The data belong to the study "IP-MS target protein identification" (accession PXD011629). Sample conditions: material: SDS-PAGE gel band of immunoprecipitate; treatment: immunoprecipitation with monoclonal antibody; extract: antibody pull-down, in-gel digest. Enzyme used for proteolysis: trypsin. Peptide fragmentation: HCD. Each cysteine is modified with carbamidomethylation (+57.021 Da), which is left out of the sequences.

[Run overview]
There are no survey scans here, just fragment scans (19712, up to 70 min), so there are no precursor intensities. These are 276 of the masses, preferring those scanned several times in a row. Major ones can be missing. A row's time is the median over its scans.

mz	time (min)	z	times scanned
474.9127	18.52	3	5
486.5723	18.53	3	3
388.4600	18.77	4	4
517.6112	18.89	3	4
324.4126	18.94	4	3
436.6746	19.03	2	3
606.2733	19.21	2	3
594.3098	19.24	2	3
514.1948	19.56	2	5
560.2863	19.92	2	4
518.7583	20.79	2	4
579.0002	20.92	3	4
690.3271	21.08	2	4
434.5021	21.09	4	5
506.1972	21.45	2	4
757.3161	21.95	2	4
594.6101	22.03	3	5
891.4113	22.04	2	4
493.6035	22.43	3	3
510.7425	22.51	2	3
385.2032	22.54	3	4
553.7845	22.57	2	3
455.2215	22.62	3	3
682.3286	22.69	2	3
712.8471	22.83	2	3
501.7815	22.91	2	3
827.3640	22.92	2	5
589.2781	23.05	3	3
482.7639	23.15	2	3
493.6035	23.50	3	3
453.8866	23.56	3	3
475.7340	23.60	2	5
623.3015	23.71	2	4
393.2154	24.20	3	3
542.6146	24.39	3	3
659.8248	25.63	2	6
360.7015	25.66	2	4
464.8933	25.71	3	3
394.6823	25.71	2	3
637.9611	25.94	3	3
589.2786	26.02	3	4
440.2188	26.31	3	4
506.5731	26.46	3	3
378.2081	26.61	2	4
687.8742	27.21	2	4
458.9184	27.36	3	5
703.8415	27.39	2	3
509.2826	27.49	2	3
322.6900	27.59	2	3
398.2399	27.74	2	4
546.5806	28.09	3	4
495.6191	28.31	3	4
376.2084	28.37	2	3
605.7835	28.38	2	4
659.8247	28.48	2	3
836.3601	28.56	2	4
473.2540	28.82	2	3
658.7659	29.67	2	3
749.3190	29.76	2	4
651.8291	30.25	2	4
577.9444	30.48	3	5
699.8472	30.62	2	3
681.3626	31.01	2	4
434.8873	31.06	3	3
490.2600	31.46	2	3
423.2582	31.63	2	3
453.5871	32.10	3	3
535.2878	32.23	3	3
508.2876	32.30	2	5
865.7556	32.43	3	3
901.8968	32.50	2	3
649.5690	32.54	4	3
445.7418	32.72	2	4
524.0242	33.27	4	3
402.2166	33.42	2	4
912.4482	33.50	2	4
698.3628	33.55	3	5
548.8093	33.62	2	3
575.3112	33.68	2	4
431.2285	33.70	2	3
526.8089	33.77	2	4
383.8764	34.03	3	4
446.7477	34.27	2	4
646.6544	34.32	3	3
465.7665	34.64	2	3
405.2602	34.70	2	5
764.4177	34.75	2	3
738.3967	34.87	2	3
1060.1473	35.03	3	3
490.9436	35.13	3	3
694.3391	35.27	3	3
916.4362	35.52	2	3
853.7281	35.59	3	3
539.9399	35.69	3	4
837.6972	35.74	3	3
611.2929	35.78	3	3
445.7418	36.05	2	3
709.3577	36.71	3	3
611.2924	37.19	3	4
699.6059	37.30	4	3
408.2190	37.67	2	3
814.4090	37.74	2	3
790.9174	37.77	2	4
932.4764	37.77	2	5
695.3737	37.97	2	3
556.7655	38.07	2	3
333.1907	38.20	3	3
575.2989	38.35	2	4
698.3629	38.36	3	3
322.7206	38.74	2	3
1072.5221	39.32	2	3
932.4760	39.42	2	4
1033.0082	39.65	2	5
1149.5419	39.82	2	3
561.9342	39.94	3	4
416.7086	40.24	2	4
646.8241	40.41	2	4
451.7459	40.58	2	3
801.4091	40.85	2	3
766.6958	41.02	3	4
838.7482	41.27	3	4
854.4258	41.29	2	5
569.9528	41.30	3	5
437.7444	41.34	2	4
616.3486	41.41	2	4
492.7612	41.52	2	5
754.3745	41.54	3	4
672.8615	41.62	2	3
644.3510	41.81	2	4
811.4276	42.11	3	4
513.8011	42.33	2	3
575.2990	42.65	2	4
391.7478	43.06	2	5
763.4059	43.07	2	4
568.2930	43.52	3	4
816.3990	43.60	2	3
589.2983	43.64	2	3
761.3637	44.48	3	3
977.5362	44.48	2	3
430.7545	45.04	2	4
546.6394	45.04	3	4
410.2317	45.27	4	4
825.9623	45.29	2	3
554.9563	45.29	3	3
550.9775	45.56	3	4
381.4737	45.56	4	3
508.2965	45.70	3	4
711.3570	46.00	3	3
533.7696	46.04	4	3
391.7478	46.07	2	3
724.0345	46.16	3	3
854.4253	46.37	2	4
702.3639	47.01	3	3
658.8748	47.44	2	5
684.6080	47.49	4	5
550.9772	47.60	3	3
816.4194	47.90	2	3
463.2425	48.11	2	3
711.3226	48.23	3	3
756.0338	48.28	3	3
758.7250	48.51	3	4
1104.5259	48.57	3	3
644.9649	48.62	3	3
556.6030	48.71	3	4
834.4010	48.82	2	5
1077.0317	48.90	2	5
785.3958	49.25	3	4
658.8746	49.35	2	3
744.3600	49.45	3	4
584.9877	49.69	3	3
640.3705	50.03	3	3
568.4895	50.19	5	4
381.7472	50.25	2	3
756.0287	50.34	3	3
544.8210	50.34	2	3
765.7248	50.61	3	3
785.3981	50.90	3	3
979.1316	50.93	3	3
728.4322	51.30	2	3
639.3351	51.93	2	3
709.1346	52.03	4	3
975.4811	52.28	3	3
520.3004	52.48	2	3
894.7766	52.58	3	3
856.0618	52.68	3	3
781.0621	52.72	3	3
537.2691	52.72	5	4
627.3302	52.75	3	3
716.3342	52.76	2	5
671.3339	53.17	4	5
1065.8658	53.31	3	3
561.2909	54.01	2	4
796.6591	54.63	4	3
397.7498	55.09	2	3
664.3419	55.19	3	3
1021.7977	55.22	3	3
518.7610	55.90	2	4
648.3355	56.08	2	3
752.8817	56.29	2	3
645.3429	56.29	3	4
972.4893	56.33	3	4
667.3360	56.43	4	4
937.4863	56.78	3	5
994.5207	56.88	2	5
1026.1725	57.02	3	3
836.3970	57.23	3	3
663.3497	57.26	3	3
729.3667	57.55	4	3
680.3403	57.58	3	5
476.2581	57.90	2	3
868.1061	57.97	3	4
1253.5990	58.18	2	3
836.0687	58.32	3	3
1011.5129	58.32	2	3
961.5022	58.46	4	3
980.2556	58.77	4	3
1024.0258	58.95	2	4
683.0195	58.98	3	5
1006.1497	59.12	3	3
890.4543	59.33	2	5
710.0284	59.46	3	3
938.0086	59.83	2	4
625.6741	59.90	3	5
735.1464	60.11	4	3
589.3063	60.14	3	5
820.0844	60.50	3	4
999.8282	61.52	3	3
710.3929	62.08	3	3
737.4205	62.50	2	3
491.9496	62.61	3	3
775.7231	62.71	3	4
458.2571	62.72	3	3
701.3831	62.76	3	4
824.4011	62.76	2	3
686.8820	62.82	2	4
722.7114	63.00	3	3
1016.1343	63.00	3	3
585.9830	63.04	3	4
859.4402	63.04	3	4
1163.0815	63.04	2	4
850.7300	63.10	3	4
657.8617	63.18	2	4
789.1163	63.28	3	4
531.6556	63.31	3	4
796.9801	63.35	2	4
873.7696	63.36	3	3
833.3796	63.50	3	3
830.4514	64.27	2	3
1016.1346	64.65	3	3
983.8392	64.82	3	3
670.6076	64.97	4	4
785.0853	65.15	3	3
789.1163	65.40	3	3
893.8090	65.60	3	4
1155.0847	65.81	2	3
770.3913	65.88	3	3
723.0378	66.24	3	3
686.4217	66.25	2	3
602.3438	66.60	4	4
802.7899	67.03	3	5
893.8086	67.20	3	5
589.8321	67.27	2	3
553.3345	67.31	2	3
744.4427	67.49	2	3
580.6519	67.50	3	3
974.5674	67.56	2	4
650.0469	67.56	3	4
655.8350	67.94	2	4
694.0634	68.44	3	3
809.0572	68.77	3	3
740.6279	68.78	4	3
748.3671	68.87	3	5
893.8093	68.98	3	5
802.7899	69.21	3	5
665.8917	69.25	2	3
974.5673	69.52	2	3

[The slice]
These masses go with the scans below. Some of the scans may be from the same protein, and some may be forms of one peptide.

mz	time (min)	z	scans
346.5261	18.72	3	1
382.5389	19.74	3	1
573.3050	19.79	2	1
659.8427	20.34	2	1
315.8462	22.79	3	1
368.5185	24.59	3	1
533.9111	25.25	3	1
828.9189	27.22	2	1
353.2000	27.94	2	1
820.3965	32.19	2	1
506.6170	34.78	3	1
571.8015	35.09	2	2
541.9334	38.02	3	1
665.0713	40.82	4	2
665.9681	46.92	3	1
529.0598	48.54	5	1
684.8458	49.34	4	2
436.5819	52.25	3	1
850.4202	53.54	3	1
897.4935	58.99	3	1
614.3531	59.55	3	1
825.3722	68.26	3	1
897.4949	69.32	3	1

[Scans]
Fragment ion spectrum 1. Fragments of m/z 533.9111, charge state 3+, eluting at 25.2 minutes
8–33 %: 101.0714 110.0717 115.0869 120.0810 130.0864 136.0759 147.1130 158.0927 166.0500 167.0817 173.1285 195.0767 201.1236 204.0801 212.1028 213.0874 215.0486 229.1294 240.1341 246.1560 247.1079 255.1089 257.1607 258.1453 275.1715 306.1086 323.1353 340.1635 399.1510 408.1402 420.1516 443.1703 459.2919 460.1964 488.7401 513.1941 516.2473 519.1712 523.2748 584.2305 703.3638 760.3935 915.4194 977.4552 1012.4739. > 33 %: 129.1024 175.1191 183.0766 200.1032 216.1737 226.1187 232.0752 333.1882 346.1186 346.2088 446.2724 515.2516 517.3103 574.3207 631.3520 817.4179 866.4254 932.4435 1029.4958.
Peptide candidates:
1. ACNPQPN(+0.98)GENAISAR - 0.90
Source protein: Putative phospholipase B-like 2 (PLBD2, Q8NHP8, Homo sapiens)
Assigned peaks:
  175.1191 y1+
  246.1560 y2+
  333.1882 y3+
  446.2724 y4+
  517.3103 y5+
  631.3520 y6+
  760.3935 y7+
  817.4179 y8+
  932.4435 y9+
  1029.4958 y10+
  515.2516 y10++
  232.0752 b2+
  346.1186 b3+
  443.1703 b4+
  158.0927 y1-NH3+
  229.1294 y2-NH3+
  915.4194 y9-NH3+
  1012.4739 y10-NH3+
  204.0801 a2+
  340.1635 internal NPQ
  399.1510 internal PN(+0.98)GE
  513.1941 internal PN(+0.98)GEN
  584.2305 internal PN(+0.98)GENA
  101.0714 immonium Q

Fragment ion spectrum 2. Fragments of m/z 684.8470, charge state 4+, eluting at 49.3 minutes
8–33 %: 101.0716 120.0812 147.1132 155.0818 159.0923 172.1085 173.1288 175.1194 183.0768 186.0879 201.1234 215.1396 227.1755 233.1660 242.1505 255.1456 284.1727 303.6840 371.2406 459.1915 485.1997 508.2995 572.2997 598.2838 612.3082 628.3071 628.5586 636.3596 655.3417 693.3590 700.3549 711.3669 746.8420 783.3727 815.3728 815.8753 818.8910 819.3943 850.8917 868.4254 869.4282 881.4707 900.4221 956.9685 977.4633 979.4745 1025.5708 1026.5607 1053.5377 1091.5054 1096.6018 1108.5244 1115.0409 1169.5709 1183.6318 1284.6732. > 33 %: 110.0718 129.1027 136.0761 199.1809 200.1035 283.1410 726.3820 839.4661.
Peptide candidates:
1. LLPGQSDLLVAHNTWNNYQHM(+15.99)LR - 0.99
Source protein: Putative phospholipase B-like 2 (PLBD2, Q8NHP8, Homo sapiens)
Assigned peaks:
  175.1194 y1+
  572.2997 y4+
  700.3549 y5+
  977.4633 y7+
  1091.5054 y8+
  746.8420 y11++
  815.3728 y12++
  850.8917 y13++
  900.4221 y14++
  956.9685 y15++
  628.3071 y21++++
  227.1755 b2+
  711.3669 b7+
  371.2406 y3-CH4SO+
  508.2995 y4-CH4SO+
  636.3596 y5-CH4SO+
  783.3727 y12-CH4SO++
  818.8910 y13-CH4SO++
  868.4254 y14-CH4SO++
  1169.5709 y19-H2O++
  693.3590 b7-H2O+
  199.1809 a2+
  283.1410 internal PGQ
  485.1997 internal PGQSD
  598.2838 internal PGQSDL
  101.0716 immonium Q
  110.0718 immonium H
  136.0761 immonium Y
  159.0923 immonium W
  628.5586 y21++++ iso1
  815.8753 y12++ iso1
  819.3943 y13-CH4SO++ iso1
Likely co-fragmented peptide: AQIQQFHSQIAAQTSASVLAEELHK/4 at m/z 684.61, with y1+ 147.1132, b2+ 200.1035, y2+ 284.1727, y5+ 655.3417, y6+ 726.3820, y7+ 839.4661, y9+ 1025.5708, y10+ 1096.6018, y11+ 1183.6318, y12+ 1284.6732

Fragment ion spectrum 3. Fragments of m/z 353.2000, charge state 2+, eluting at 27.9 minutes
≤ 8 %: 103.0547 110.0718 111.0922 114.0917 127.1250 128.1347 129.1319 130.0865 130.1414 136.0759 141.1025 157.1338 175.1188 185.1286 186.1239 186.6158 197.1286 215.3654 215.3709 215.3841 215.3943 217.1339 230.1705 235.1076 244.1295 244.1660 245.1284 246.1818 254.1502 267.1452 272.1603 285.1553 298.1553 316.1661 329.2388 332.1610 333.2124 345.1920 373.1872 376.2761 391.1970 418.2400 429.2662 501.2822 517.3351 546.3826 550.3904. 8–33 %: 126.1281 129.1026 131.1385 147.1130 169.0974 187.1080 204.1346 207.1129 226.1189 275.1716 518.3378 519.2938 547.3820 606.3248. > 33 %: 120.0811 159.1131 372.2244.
Peptide candidates:
1. VSFPAGK - 0.99
Source protein: Putative phospholipase B-like 2 (PLBD2, Q8NHP8, Homo sapiens)
Assigned peaks:
  147.1130 y1+
  204.1346 y2+
  275.1716 y3+
  372.2244 y4+
  186.6158 y4++
  519.2938 y5+
  606.3248 y6+
  187.1080 b2+
  129.1026 y1-H2O+
  130.0865 y1-NH3+
  186.1239 y2-H2O+
  169.0974 b2-H2O+
  316.1661 b3-H2O+
  159.1131 a2+
  207.1129 internal SF-CO
  217.1339 internal FP-CO
  226.1189 internal PAG
  235.1076 internal SF
  245.1284 internal FP
  332.1610 internal SFP
  373.1872 internal FPAG
  120.0811 immonium F

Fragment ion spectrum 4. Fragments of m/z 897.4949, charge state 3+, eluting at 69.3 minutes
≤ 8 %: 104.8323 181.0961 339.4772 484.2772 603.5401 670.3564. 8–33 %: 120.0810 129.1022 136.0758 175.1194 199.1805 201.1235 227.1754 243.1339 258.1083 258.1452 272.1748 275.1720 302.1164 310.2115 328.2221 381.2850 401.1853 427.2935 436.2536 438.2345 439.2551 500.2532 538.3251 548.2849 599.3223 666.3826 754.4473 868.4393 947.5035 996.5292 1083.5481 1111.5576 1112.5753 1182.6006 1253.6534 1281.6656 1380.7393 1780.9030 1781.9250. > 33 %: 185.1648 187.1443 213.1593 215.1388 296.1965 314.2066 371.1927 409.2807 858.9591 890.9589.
Peptide candidates:
1. VLTILEQIPGM(+15.99)VVVADKTSELYQK - 0.99
Source protein: Putative phospholipase B-like 2 (PLBD2, Q8NHP8, Homo sapiens)
Assigned peaks:
  275.1720 y2+
  438.2345 y3+
  868.4393 y7+
  996.5292 y8+
  1111.5576 y9+
  1182.6006 y10+
  1281.6656 y11+
  1380.7393 y12+
  1780.9030 y16+
  890.9589 y16++
  947.5035 y17++
  213.1593 b2+
  314.2066 b3+
  427.2935 b4+
  129.1022 y1-H2O+
  258.1452 y2-NH3+
  858.9591 y16-CH4SO++
  296.1965 b3-H2O+
  409.2807 b4-H2O+
  185.1648 a2+
  187.1443 internal LT-CO
  199.1805 internal IL-CO
  215.1388 internal LT
  227.1754 internal IL
  243.1339 internal LE
  258.1083 internal EQ
  302.1164 internal PGM(+15.99)
  310.2115 internal LTI-H2O
  328.2221 internal LTI
  371.1927 internal LEQ
  401.1853 internal PGM(+15.99)V
  484.2772 internal ILEQ
  500.2532 internal PGM(+15.99)VV
  599.3223 internal PGM(+15.99)VVV
  136.0758 immonium Y

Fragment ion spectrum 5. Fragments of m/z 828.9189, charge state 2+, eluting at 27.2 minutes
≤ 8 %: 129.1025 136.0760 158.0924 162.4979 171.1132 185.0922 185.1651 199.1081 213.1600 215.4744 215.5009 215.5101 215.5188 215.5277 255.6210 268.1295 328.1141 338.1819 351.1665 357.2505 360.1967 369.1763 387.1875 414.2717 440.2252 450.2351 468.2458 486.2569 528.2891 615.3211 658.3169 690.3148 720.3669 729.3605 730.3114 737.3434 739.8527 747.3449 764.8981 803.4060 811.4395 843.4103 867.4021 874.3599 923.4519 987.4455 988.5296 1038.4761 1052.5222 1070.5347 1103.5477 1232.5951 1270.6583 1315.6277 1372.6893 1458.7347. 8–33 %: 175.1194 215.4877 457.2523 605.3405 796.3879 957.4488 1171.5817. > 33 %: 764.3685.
Peptide candidates:
1. TPSTVTLNNNSAPANR - 0.99
Source protein: Kinase D-interacting substrate of 220 kDa (KIDINS220, Q9ULH0, Homo sapiens)
Assigned peaks:
  175.1194 y1+
  360.1967 y3+
  457.2523 y4+
  528.2891 y5+
  615.3211 y6+
  729.3605 y7+
  843.4103 y8+
  957.4488 y9+
  1070.5347 y10+
  1171.5817 y11+
  1270.6583 y12+
  1458.7347 y14+
  199.1081 b2+
  387.1875 b4+
  486.2569 b5+
  158.0924 y1-NH3+
  440.2252 y4-NH3+
  1052.5222 y10-H2O+
  268.1295 b3-H2O+
  369.1763 b4-H2O+
  468.2458 b5-H2O+
  171.1132 a2+

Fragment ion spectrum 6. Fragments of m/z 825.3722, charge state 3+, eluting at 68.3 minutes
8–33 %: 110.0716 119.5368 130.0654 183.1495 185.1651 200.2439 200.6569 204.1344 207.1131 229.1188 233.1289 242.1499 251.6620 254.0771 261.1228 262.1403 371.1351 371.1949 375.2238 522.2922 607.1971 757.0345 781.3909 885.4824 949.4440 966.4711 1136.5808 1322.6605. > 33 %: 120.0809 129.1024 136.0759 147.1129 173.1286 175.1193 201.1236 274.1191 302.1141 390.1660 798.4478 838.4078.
Peptide candidates:
1. DWSFPYEYSYGLQGGMAFLDK - 0.90
Source protein: Atlastin-3 (ATL3, Q6DD88, Homo sapiens)
Assigned peaks:
  147.1129 y1+
  262.1403 y2+
  375.2238 y3+
  522.2922 y4+
  781.3909 y7+
  838.4078 y8+
  966.4711 y9+
  1136.5808 y11+
  302.1141 b2+
  129.1024 y1-H2O+
  949.4440 y9-NH3+
  371.1351 b3-H2O+
  274.1191 a2+
  201.1236 internal LD-CO
  229.1188 internal LD
  233.1289 internal PY-CO
  242.1499 internal LQ
  261.1228 internal PY
  390.1660 internal PYE
  120.0809 immonium F
  136.0759 immonium Y

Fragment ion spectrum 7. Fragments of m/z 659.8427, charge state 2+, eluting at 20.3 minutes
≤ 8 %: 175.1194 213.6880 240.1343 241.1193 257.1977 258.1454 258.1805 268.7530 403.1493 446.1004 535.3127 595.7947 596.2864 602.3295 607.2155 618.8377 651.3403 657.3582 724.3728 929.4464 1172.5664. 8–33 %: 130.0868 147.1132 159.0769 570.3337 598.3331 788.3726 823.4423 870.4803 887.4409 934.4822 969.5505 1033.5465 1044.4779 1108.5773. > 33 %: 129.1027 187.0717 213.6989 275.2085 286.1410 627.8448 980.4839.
Peptide candidates:
1. DAVVGRPSM(+15.99)DKK - 0.99
Source protein: Atlastin-3 (ATL3, Q6DD88, Homo sapiens)
Assigned peaks:
  147.1132 y1+
  275.2085 y2+
  934.4822 y8+
  1033.5465 y9+
  602.3295 y11++
  187.0717 b2+
  286.1410 b3+
  598.3331 b6+
  929.4464 b9+
  1044.4779 b10+
  1172.5664 b11+
  129.1027 y1-H2O+
  130.0868 y1-NH3+
  257.1977 y2-H2O+
  258.1805 y2-NH3+
  657.3582 y6-CH4SO+
  870.4803 y8-CH4SO+
  969.5505 y9-CH4SO+
  980.4839 b10-CH4SO+
  1108.5773 b11-CH4SO+
  159.0769 a2+
  258.1454 a3+
  570.3337 a6+
  627.8448 precursor-CH4SO++

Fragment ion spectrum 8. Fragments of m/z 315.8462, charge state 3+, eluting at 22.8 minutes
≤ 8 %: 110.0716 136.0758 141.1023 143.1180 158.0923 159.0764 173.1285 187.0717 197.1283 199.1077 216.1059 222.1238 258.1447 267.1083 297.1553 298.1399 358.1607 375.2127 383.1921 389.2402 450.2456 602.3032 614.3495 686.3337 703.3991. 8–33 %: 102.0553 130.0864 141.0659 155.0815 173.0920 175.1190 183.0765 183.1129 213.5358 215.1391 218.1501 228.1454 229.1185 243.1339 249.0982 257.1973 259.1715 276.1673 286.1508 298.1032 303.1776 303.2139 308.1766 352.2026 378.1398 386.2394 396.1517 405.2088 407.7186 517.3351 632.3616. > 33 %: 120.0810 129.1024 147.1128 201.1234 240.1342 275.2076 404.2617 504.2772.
Peptide candidates:
1. LEADLEKK - 0.99
Source protein: Glutamine--tRNA ligase (QARS1, P47897, Homo sapiens)
Assigned peaks:
  147.1128 y1+
  275.2076 y2+
  517.3351 y4+
  259.1715 y4++
  632.3616 y5+
  703.3991 y6+
  352.2026 y6++
  243.1339 b2+
  129.1024 y1-H2O+
  130.0864 y1-NH3+
  257.1973 y2-H2O+
  386.2394 y3-H2O+
  614.3495 y5-H2O+
  407.7186 y7-H2O++
  215.1391 a2+
  358.1607 internal DLE
  102.0553 immonium E

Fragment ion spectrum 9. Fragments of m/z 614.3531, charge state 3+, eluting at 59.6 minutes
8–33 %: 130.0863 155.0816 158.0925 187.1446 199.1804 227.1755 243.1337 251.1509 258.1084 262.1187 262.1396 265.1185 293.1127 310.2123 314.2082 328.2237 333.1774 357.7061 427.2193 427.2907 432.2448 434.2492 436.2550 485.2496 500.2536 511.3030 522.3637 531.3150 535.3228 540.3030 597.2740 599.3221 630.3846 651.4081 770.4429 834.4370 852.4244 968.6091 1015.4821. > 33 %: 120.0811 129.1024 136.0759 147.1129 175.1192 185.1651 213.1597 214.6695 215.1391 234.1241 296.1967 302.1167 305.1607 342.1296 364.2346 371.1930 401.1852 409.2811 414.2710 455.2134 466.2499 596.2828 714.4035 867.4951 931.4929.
Compared with scan 4, this peptide measures about 849.43 Da lighter. Recurring here: scan 4's b2+, b3+ and b4+. Moved by the same mass: that scan's y9+ to 262.1396 (y2+ here), y10+ to 333.1774 (y3+ here), y11+ to 432.2448 (y4+ here), y12+ to 531.3150 (y5+ here), y16+ to 931.4929 (y9+ here).
Peptide candidates:
1. VLTILEQIPGM(+15.99)VVVADK - 0.99
Source protein: Putative phospholipase B-like 2 (PLBD2, Q8NHP8, Homo sapiens)
Assigned peaks:
  147.1129 y1+
  262.1396 y2+
  333.1774 y3+
  432.2448 y4+
  531.3150 y5+
  630.3846 y6+
  834.4370 y8+
  931.4929 y9+
  466.2499 y9++
  213.1597 b2+
  314.2082 b3+
  427.2907 b4+
  129.1024 y1-H2O+
  130.0863 y1-NH3+
  770.4429 y8-CH4SO+
  867.4951 y9-CH4SO+
  434.2492 y9-CH4SO++
  296.1967 b3-H2O+
  409.2811 b4-H2O+
  522.3637 b5-H2O+
  651.4081 b6-H2O+
  185.1651 a2+
  302.1167 internal PGM(+15.99)
  310.2123 internal LTI-H2O
  328.2237 internal LTI
  371.1930 internal LEQ
  401.1852 internal PGM(+15.99)V
  500.2536 internal PGM(+15.99)VV
  599.3221 internal PGM(+15.99)VVV

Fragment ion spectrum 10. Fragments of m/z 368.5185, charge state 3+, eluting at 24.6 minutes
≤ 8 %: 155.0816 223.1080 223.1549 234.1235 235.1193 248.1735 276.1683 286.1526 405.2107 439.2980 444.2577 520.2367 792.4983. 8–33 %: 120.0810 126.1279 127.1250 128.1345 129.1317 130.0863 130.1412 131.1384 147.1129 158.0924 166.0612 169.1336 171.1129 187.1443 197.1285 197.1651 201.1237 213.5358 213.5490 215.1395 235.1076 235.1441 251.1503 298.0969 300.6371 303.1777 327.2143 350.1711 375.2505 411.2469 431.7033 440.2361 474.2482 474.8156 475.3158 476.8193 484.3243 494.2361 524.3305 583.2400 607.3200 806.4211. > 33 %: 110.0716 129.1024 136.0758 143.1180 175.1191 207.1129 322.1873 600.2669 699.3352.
Peptide candidates:
1. GLAYVCHQR - 0.99
Source protein: Glutamine--tRNA ligase (QARS1, P47897, Homo sapiens)
Assigned peaks:
  175.1191 y1+
  303.1777 y2+
  440.2361 y3+
  600.2669 y4+
  300.6371 y4++
  699.3352 y5+
  350.1711 y5++
  431.7033 y6++
  171.1129 b2+
  405.2107 b4+
  158.0924 y1-NH3+
  286.1526 y2-NH3+
  583.2400 y4-NH3+
  143.1180 a2+
  207.1129 internal AY-CO
  235.1076 internal AY
  298.0969 internal CH
  110.0716 immonium H
  136.0758 immonium Y

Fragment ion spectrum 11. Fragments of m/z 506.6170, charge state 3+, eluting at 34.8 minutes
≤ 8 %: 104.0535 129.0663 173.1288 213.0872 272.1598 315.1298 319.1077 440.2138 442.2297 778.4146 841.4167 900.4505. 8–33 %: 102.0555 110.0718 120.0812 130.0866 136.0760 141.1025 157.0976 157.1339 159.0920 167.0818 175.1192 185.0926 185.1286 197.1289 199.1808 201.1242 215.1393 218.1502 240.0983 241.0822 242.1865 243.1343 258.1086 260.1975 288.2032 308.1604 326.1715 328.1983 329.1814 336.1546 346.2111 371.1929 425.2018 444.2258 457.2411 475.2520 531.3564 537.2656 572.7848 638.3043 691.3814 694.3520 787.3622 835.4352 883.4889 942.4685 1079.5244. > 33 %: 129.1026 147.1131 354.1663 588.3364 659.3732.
Peptide candidates:
1. IKPSLGSGSCSALIK - 0.90
Source protein: Putative phospholipase B-like 2 (PLBD2, Q8NHP8, Homo sapiens)
Assigned peaks:
  147.1131 y1+
  260.1975 y2+
  531.3564 y5+
  691.3814 y6+
  778.4146 y7+
  835.4352 y8+
  242.1865 b2+
  129.1026 y1-H2O+
  130.0866 y1-NH3+

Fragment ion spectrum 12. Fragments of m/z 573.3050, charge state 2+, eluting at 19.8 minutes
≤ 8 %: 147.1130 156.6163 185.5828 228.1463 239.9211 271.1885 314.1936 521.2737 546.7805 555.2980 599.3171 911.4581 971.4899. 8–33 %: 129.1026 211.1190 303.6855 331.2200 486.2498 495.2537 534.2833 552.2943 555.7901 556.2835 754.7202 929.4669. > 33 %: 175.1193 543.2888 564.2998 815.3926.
Peptide candidates:
1. ARLEETDRR - 0.95
Source protein: Glutamine--tRNA ligase (QARS1, P47897, Homo sapiens)
Assigned peaks:
  175.1193 y1+
  331.2200 y2+
  228.1463 b2+
  599.3171 b5+
  815.3926 b7+
  971.4899 b8+
  486.2498 b8++
  314.1936 y2-NH3+
  211.1190 b2-NH3+
  564.2998 precursor-H2O++

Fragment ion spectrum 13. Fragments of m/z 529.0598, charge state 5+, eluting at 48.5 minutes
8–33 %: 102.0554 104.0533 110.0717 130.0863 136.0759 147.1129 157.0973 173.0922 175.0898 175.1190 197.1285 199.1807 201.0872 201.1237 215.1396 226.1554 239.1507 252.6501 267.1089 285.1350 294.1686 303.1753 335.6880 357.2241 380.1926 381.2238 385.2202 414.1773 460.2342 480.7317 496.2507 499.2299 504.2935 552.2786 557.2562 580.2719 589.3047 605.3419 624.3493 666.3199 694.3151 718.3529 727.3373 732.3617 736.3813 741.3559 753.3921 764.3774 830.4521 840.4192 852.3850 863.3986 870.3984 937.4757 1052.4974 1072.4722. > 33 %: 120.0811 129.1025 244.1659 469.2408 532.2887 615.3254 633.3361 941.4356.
Peptide candidates:
1. VREFTMAEIEHFVDPSEKDHPK - 0.99
Source protein: Glycine--tRNA ligase (GARS1, P41250, Homo sapiens)
Assigned peaks:
  147.1129 y1+
  244.1659 y2+
  381.2238 y3+
  496.2507 y4+
  624.3493 y5+
  753.3921 y6+
  840.4192 y7+
  937.4757 y8+
  469.2408 y8++
  1052.4974 y9+
  718.3529 y12++
  385.2202 b3+
  532.2887 b4+
  633.3361 b5+
  764.3774 b6+
  129.1025 y1-H2O+
  130.0863 y1-NH3+
  226.1554 y2-H2O+
  460.2342 y8-H2O++
  239.1507 b2-NH3+
  120.0811 b2-NH3++
  615.3254 b5-H2O+
  357.2241 a3+
  504.2935 a4+
  605.3419 a5+
  736.3813 a6+
  173.0922 internal AE-CO
  201.0872 internal AE
  267.1089 internal EH
  285.1350 internal HF
  380.1926 internal IEH
  414.1773 internal EHF
  499.2299 internal HFVD
  557.2562 internal PSEKD
  694.3151 internal PSEKDH
  102.0554 immonium E
  104.0533 immonium M
  110.0717 immonium H

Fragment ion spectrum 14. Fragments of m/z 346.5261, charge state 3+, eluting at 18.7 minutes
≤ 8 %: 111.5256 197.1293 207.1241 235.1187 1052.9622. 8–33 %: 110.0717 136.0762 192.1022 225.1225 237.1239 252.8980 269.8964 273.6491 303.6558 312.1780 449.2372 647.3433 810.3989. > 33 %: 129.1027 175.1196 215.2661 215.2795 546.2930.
Peptide candidates:
1. VKYTPHHR - 0.98
Source protein: Glutamine--tRNA ligase (QARS1, P47897, Homo sapiens)
Assigned peaks:
  175.1196 y1+
  312.1780 y2+
  449.2372 y3+
  225.1225 y3++
  546.2930 y4+
  273.6491 y4++
  647.3433 y5+
  810.3989 y6+
  207.1241 internal PH-CO
  235.1187 internal PH
  110.0717 immonium H
  136.0762 immonium Y

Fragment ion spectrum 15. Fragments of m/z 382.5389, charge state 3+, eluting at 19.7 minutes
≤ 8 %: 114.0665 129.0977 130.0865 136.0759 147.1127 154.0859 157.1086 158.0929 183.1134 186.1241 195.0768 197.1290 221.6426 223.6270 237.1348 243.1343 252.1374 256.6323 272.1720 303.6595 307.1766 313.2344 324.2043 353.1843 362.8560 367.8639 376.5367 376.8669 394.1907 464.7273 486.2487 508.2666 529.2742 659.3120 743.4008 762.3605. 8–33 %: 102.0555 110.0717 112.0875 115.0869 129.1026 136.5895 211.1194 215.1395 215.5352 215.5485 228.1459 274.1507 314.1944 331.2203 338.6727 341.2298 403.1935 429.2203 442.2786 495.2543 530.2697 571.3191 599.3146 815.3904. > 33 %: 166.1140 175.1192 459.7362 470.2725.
The same neutral mass as scan 12, at another charge and at about the same time. Recurring here: scan 12's b2+, b5+, b7+, b8++, y1+ and y2+.
Peptide candidates:
1. ARLEETDRR - 0.99
Source protein: Glutamine--tRNA ligase (QARS1, P47897, Homo sapiens)
Assigned peaks:
  175.1192 y1+
  331.2203 y2+
  166.1140 y2++
  223.6270 y3++
  274.1507 y4++
  338.6727 y5++
  403.1935 y6++
  459.7362 y7++
  228.1459 b2+
  341.2298 b3+
  470.2725 b4+
  599.3146 b5+
  815.3904 b7+
  486.2487 b8++
  157.1086 y1-H2O+
  158.0929 y1-NH3+
  314.1944 y2-NH3+
  429.2203 y3-NH3+
  530.2697 y4-NH3+
  659.3120 y5-NH3+
  394.1907 y6-H2O++
  211.1194 b2-NH3+
  324.2043 b3-NH3+
  313.2344 a3+
  442.2786 a4+
  571.3191 a5+
  376.5367 precursor-H2O+++
  376.8669 precursor-NH3+++
  215.1395 internal LE-CO
  243.1343 internal LE
  102.0555 immonium E
  112.0875 immonium R-NH3

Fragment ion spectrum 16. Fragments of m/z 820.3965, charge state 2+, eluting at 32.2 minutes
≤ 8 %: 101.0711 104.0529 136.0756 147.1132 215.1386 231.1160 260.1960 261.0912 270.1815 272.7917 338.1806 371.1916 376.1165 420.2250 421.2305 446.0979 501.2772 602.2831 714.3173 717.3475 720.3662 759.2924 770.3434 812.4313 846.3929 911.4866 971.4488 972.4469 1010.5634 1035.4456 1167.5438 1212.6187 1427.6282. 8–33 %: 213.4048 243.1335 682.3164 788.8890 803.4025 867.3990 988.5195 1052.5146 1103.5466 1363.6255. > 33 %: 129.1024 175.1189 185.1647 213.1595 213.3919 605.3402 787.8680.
Peptide candidates:
1. LVMEDGKM(+15.99)DPVAYR - 0.99
Source protein: Glutamine--tRNA ligase (QARS1, P47897, Homo sapiens)
Assigned peaks:
  175.1189 y1+
  338.1806 y2+
  605.3402 y5+
  720.3662 y6+
  867.3990 y7+
  1052.5146 y9+
  1167.5438 y10+
  1427.6282 y12+
  714.3173 y12++
  213.1595 b2+
  1035.4456 b9+
  803.4025 y7-CH4SO+
  988.5195 y9-CH4SO+
  1103.5466 y10-CH4SO+
  1363.6255 y12-CH4SO+
  682.3164 y12-CH4SO++
  971.4488 b9-CH4SO+
  185.1647 a2+
  376.1165 internal MED
  104.0529 immonium M
  136.0756 immonium Y
  972.4469 b9-CH4SO+ iso1

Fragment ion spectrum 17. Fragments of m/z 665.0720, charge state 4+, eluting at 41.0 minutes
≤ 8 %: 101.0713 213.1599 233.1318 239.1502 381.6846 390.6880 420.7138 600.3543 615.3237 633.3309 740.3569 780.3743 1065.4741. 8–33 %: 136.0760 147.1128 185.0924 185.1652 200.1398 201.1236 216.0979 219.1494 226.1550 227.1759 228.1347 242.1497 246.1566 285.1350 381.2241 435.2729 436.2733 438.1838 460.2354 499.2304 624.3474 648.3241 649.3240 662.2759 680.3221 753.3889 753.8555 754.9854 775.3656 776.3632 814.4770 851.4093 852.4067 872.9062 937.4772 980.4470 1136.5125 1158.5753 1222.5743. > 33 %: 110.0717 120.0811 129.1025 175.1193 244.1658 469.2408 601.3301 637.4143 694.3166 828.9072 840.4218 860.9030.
Against scan 13, this peptide measures about 16.00 Da heavier. The peaks in common include scan 13's y1+, y2+, y3+, y5+, y6+, y7+, y8+ and y8++. Shifted by that mass: scan 13's b6+ to 780.3743.
Peptide candidates:
1. VREFTM(+15.99)AEIEHFVDPSEKDHPK - 0.99
Source protein: Glycine--tRNA ligase (GARS1, P41250, Homo sapiens)
Assigned peaks:
  147.1128 y1+
  244.1658 y2+
  381.2241 y3+
  624.3474 y5+
  753.3889 y6+
  840.4218 y7+
  420.7138 y7++
  937.4772 y8+
  469.2408 y8++
  633.3309 b5+
  780.3743 b6+
  390.6880 b6++
  851.4093 b7+
  980.4470 b8+
  1222.5743 b10+
  680.3221 b11++
  753.8555 b12++
  860.9030 b14++
  129.1025 y1-H2O+
  226.1550 y2-H2O+
  460.2354 y8-H2O++
  239.1502 b2-NH3+
  120.0811 b2-NH3++
  615.3237 b5-H2O+
  381.6846 b6-H2O++
  1158.5753 b10-CH4SO+
  185.0924 internal PS
  285.1350 internal HF
  499.2304 internal HFVD
  694.3166 internal PSEKDH
  110.0717 immonium H
  852.4067 b7+ iso1

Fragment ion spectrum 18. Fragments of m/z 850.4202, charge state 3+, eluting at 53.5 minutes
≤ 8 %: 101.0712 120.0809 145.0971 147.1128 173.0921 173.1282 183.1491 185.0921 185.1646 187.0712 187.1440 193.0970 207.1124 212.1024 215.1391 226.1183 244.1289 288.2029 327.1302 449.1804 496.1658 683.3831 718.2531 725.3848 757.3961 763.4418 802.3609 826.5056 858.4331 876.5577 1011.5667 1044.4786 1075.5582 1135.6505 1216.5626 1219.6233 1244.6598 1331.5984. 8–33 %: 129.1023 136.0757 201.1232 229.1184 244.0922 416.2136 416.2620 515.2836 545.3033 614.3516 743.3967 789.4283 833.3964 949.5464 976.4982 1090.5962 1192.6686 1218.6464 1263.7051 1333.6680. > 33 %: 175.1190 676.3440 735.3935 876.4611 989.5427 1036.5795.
Peptide candidates:
1. TAKDVVEN(+0.98)GETADQTLSLMEQLR - 0.98
Source protein: Glutamine--tRNA ligase (QARS1, P47897, Homo sapiens)
Assigned peaks:
  175.1190 y1+
  288.2029 y2+
  416.2620 y3+
  545.3033 y4+
  676.3440 y5+
  789.4283 y6+
  876.4611 y7+
  989.5427 y8+
  1090.5962 y9+
  1218.6464 y10+
  1333.6680 y11+
  173.0921 b2+
  416.2136 b4+
  515.2836 b5+
  614.3516 b6+
  743.3967 b7+
  1044.4786 b10+
  1216.5626 b12+
  1331.5984 b13+
  725.3848 b7-H2O+
  145.0971 a2+
  173.1282 internal LS-CO
  187.0712 internal GE
  187.1440 internal TL-CO
  201.1232 internal LS
  215.1391 internal TL
  229.1184 internal VE
  244.0922 internal DQ
  244.1289 internal KD
  101.0712 immonium Q

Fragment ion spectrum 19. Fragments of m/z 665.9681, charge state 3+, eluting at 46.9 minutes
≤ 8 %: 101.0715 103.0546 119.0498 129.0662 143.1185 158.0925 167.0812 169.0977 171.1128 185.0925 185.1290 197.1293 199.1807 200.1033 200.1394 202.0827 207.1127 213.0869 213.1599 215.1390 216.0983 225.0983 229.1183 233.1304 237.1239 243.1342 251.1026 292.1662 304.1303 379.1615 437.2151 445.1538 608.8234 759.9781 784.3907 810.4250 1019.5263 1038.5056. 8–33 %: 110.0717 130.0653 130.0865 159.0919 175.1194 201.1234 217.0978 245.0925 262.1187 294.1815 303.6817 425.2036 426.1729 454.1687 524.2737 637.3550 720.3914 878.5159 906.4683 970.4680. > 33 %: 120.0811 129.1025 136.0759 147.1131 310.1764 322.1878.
Peptide candidates:
1. FNSGTYNNQWM(+15.99)IVDYK - 0.99
Source protein: Putative phospholipase B-like 2 (PLBD2, Q8NHP8, Homo sapiens)
Assigned peaks:
  147.1131 y1+
  310.1764 y2+
  425.2036 y3+
  524.2737 y4+
  637.3550 y5+
  784.3907 y6+
  970.4680 y7+
  262.1187 b2+
  129.1025 y1-H2O+
  130.0865 y1-NH3+
  292.1662 y2-H2O+
  720.3914 y6-CH4SO+
  906.4683 y7-CH4SO+
  245.0925 b2-NH3+
  202.0827 internal NS
  213.1599 internal IV
  379.1615 internal TYN
  101.0715 immonium Q
  120.0811 immonium F
  136.0759 immonium Y
  159.0919 immonium W

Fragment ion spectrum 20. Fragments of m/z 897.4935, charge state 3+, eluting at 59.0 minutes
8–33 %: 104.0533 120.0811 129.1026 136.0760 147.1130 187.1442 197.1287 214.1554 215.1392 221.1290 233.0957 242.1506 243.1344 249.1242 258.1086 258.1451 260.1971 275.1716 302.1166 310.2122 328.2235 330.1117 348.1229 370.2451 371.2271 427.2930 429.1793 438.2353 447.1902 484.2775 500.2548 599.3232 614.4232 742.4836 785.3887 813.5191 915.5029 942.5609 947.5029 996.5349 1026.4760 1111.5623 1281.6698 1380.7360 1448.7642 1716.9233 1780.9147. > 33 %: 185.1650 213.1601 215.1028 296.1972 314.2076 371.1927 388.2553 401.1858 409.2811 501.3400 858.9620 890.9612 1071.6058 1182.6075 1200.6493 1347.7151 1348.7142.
Same precursor as scan 4, but 10 min earlier. Shared peaks include that scan's y8+, y9+, y10+, y11+, y12+, y16+, y16++ and y17++.
Peptide candidates:
1. VLTILEQIPGM(+15.99)VVVADKTSELYQK - 0.99
Source protein: Putative phospholipase B-like 2 (PLBD2, Q8NHP8, Homo sapiens)
Assigned peaks:
  147.1130 y1+
  275.1716 y2+
  438.2353 y3+
  996.5349 y8+
  1111.5623 y9+
  1182.6075 y10+
  1281.6698 y11+
  1380.7360 y12+
  1780.9147 y16+
  890.9612 y16++
  947.5029 y17++
  213.1601 b2+
  314.2076 b3+
  427.2930 b4+
  129.1026 y1-H2O+
  258.1451 y2-NH3+
  1716.9233 y16-CH4SO+
  858.9620 y16-CH4SO++
  915.5029 y17-CH4SO++
  296.1972 b3-H2O+
  409.2811 b4-H2O+
  185.1650 a2+
  302.1166 internal PGM(+15.99)
  310.2122 internal LTI-H2O
  328.2235 internal LTI
  371.1927 internal LEQ
  401.1858 internal PGM(+15.99)V
  484.2775 internal ILEQ
  500.2548 internal PGM(+15.99)VV
  599.3232 internal PGM(+15.99)VVV
  104.0533 immonium M
  136.0760 immonium Y

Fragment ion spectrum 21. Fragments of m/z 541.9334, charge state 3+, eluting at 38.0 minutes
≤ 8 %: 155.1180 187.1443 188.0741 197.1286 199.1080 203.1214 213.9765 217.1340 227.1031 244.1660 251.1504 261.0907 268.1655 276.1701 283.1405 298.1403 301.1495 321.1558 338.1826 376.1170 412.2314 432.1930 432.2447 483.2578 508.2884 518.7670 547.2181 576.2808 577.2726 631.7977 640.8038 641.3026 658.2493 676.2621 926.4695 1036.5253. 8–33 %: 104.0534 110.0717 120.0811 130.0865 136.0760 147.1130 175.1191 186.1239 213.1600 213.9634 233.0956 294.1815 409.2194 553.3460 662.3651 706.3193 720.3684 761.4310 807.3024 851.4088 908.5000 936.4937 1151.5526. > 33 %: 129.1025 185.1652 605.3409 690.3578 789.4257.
Against scan 16, the neutral mass is about 16.00 Da lighter. The peaks in common include scan 16's b2+, y1+, y2+, y5+ and y6+. Shifted by that mass, divided by the ion's charge: that scan's y7+ to 851.4088, y9+ to 1036.5253, y10+ to 1151.5526, y12++ to 706.3193.
Peptide candidates:
1. LVMEDGKMDPVAYR - 0.99
Source protein: Glutamine--tRNA ligase (QARS1, P47897, Homo sapiens)
Assigned peaks:
  175.1191 y1+
  338.1826 y2+
  409.2194 y3+
  508.2884 y4+
  605.3409 y5+
  720.3684 y6+
  851.4088 y7+
  1036.5253 y9+
  518.7670 y9++
  1151.5526 y10+
  576.2808 y10++
  640.8038 y11++
  706.3193 y12++
  213.1600 b2+
  321.1558 y2-NH3+
  631.7977 y11-H2O++
  185.1652 a2+
  186.1239 internal GK
  197.1286 internal PV
  233.0956 internal ME-CO
  261.0907 internal ME
  268.1655 internal PVA
  301.1495 internal DGK
  376.1170 internal MED
  432.1930 internal DGKM
  104.0534 immonium M
  136.0760 immonium Y
  641.3026 y11++ iso1
Likely co-fragmented peptide: FRDASLVFK/2 at m/z 541.80, with y1+ 147.1130, y2+ 294.1815, b5+ 577.2726, b6+ 690.3578, b7+ 789.4257, b8+ 936.4937

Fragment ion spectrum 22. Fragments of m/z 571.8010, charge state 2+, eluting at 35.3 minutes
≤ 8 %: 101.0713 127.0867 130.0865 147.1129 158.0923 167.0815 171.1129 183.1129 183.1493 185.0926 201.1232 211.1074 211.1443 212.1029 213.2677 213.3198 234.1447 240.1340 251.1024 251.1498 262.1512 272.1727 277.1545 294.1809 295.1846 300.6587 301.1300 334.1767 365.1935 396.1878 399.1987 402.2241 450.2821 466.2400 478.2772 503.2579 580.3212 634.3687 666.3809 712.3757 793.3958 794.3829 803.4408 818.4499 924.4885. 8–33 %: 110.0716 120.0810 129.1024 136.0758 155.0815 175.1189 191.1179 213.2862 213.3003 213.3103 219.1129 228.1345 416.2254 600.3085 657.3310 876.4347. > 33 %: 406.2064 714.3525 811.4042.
Peptide candidates:
1. AFIPGGPSPGSR - 0.99
Source protein: Putative phospholipase B-like 2 (PLBD2, Q8NHP8, Homo sapiens)
Assigned peaks:
  175.1189 y1+
  262.1512 y2+
  416.2254 y4+
  503.2579 y5+
  600.3085 y6+
  300.6587 y6++
  657.3310 y7+
  714.3525 y8+
  811.4042 y9+
  406.2064 y9++
  924.4885 y10+
  219.1129 b2+
  158.0923 y1-NH3+
  399.1987 y4-NH3+
  793.3958 y9-H2O+
  794.3829 y9-NH3+
  191.1179 a2+
  127.0867 internal PG-CO
  155.0815 internal PG
  167.0815 internal PS-H2O
  183.1493 internal IP-CO
  185.0926 internal PS
  211.1443 internal IP
  212.1029 internal PGG
  396.1878 internal PGGPS
  120.0810 immonium F

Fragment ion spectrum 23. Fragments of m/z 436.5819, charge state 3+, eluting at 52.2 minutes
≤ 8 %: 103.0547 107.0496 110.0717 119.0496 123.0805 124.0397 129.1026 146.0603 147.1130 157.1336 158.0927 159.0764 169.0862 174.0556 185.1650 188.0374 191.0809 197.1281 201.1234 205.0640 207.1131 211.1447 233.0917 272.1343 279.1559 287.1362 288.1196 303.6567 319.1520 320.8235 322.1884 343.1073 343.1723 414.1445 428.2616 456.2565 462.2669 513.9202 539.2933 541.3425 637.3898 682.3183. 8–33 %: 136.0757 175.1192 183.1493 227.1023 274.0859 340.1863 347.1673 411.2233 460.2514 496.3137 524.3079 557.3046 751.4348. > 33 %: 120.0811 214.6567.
Peptide candidates:
1. IPELAINPLGDR - 0.99
Source protein: Calcineurin B homologous protein 1 (CHP1, Q99653, Homo sapiens)
Assigned peaks:
  175.1192 y1+
  347.1673 y3+
  460.2514 y4+
  557.3046 y5+
  279.1559 y5++
  211.1447 b2+
  340.1863 b3+
  524.3079 b5+
  637.3898 b6+
  751.4348 b7+
  158.0927 y1-NH3+
  272.1343 y2-H2O+
  539.2933 y5-H2O+
  183.1493 a2+
  496.3137 a5+
  411.2233 internal PELA

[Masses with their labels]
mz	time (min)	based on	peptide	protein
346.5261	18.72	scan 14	VKYTPHHR	QARS1
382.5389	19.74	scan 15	ARLEETDRR	QARS1
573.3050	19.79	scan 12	ARLEETDRR	QARS1
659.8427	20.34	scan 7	DAVVGRPSM(+15.99)DKK	ATL3
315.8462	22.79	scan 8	LEADLEKK	QARS1
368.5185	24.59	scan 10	GLAYVCHQR	QARS1
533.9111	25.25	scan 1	ACNPQPN(+0.98)GENAISAR	PLBD2
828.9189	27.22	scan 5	TPSTVTLNNNSAPANR	KIDINS220
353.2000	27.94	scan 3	VSFPAGK	PLBD2
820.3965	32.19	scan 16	LVMEDGKM(+15.99)DPVAYR	QARS1
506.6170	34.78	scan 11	IKPSLGSGSCSALIK	PLBD2
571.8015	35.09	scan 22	AFIPGGPSPGSR	PLBD2
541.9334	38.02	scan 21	LVMEDGKMDPVAYR	QARS1
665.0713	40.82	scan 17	VREFTM(+15.99)AEIEHFVDPSEKDHPK	GARS1
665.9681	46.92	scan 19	FNSGTYNNQWM(+15.99)IVDYK	PLBD2
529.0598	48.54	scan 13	VREFTMAEIEHFVDPSEKDHPK	GARS1
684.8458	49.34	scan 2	LLPGQSDLLVAHNTWNNYQHM(+15.99)LR	PLBD2
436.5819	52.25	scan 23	IPELAINPLGDR	CHP1
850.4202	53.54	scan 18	TAKDVVEN(+0.98)GETADQTLSLMEQLR	QARS1
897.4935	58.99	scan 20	VLTILEQIPGM(+15.99)VVVADKTSELYQK	PLBD2
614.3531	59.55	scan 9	VLTILEQIPGM(+15.99)VVVADK	PLBD2
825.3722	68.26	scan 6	DWSFPYEYSYGLQGGMAFLDK	ATL3
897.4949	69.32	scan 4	VLTILEQIPGM(+15.99)VVVADKTSELYQK	PLBD2

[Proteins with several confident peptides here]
- Scans 1, 2, 3, 4, 9, 11, 19, 20 and 22: 8 peptides of Putative phospholipase B-like 2 (PLBD2, Q8NHP8, Homo sapiens). These scans cover residues 200-206, 235-272, 369-420 and 494-508 of its 589 residues.
- Scans 6 and 7: 2 peptides of Atlastin-3 (ATL3, Q6DD88, Homo sapiens). These scans cover residues 214-234 and 528-539 of its 541 residues.
- Scans 8, 10, 12, 14, 15, 16, 18 and 21: 6 peptides of Glutamine--tRNA ligase (QARS1, P47897, Homo sapiens). These scans cover residues 181-188, 194-225, 353-361 and 406-427 of its 775 residues.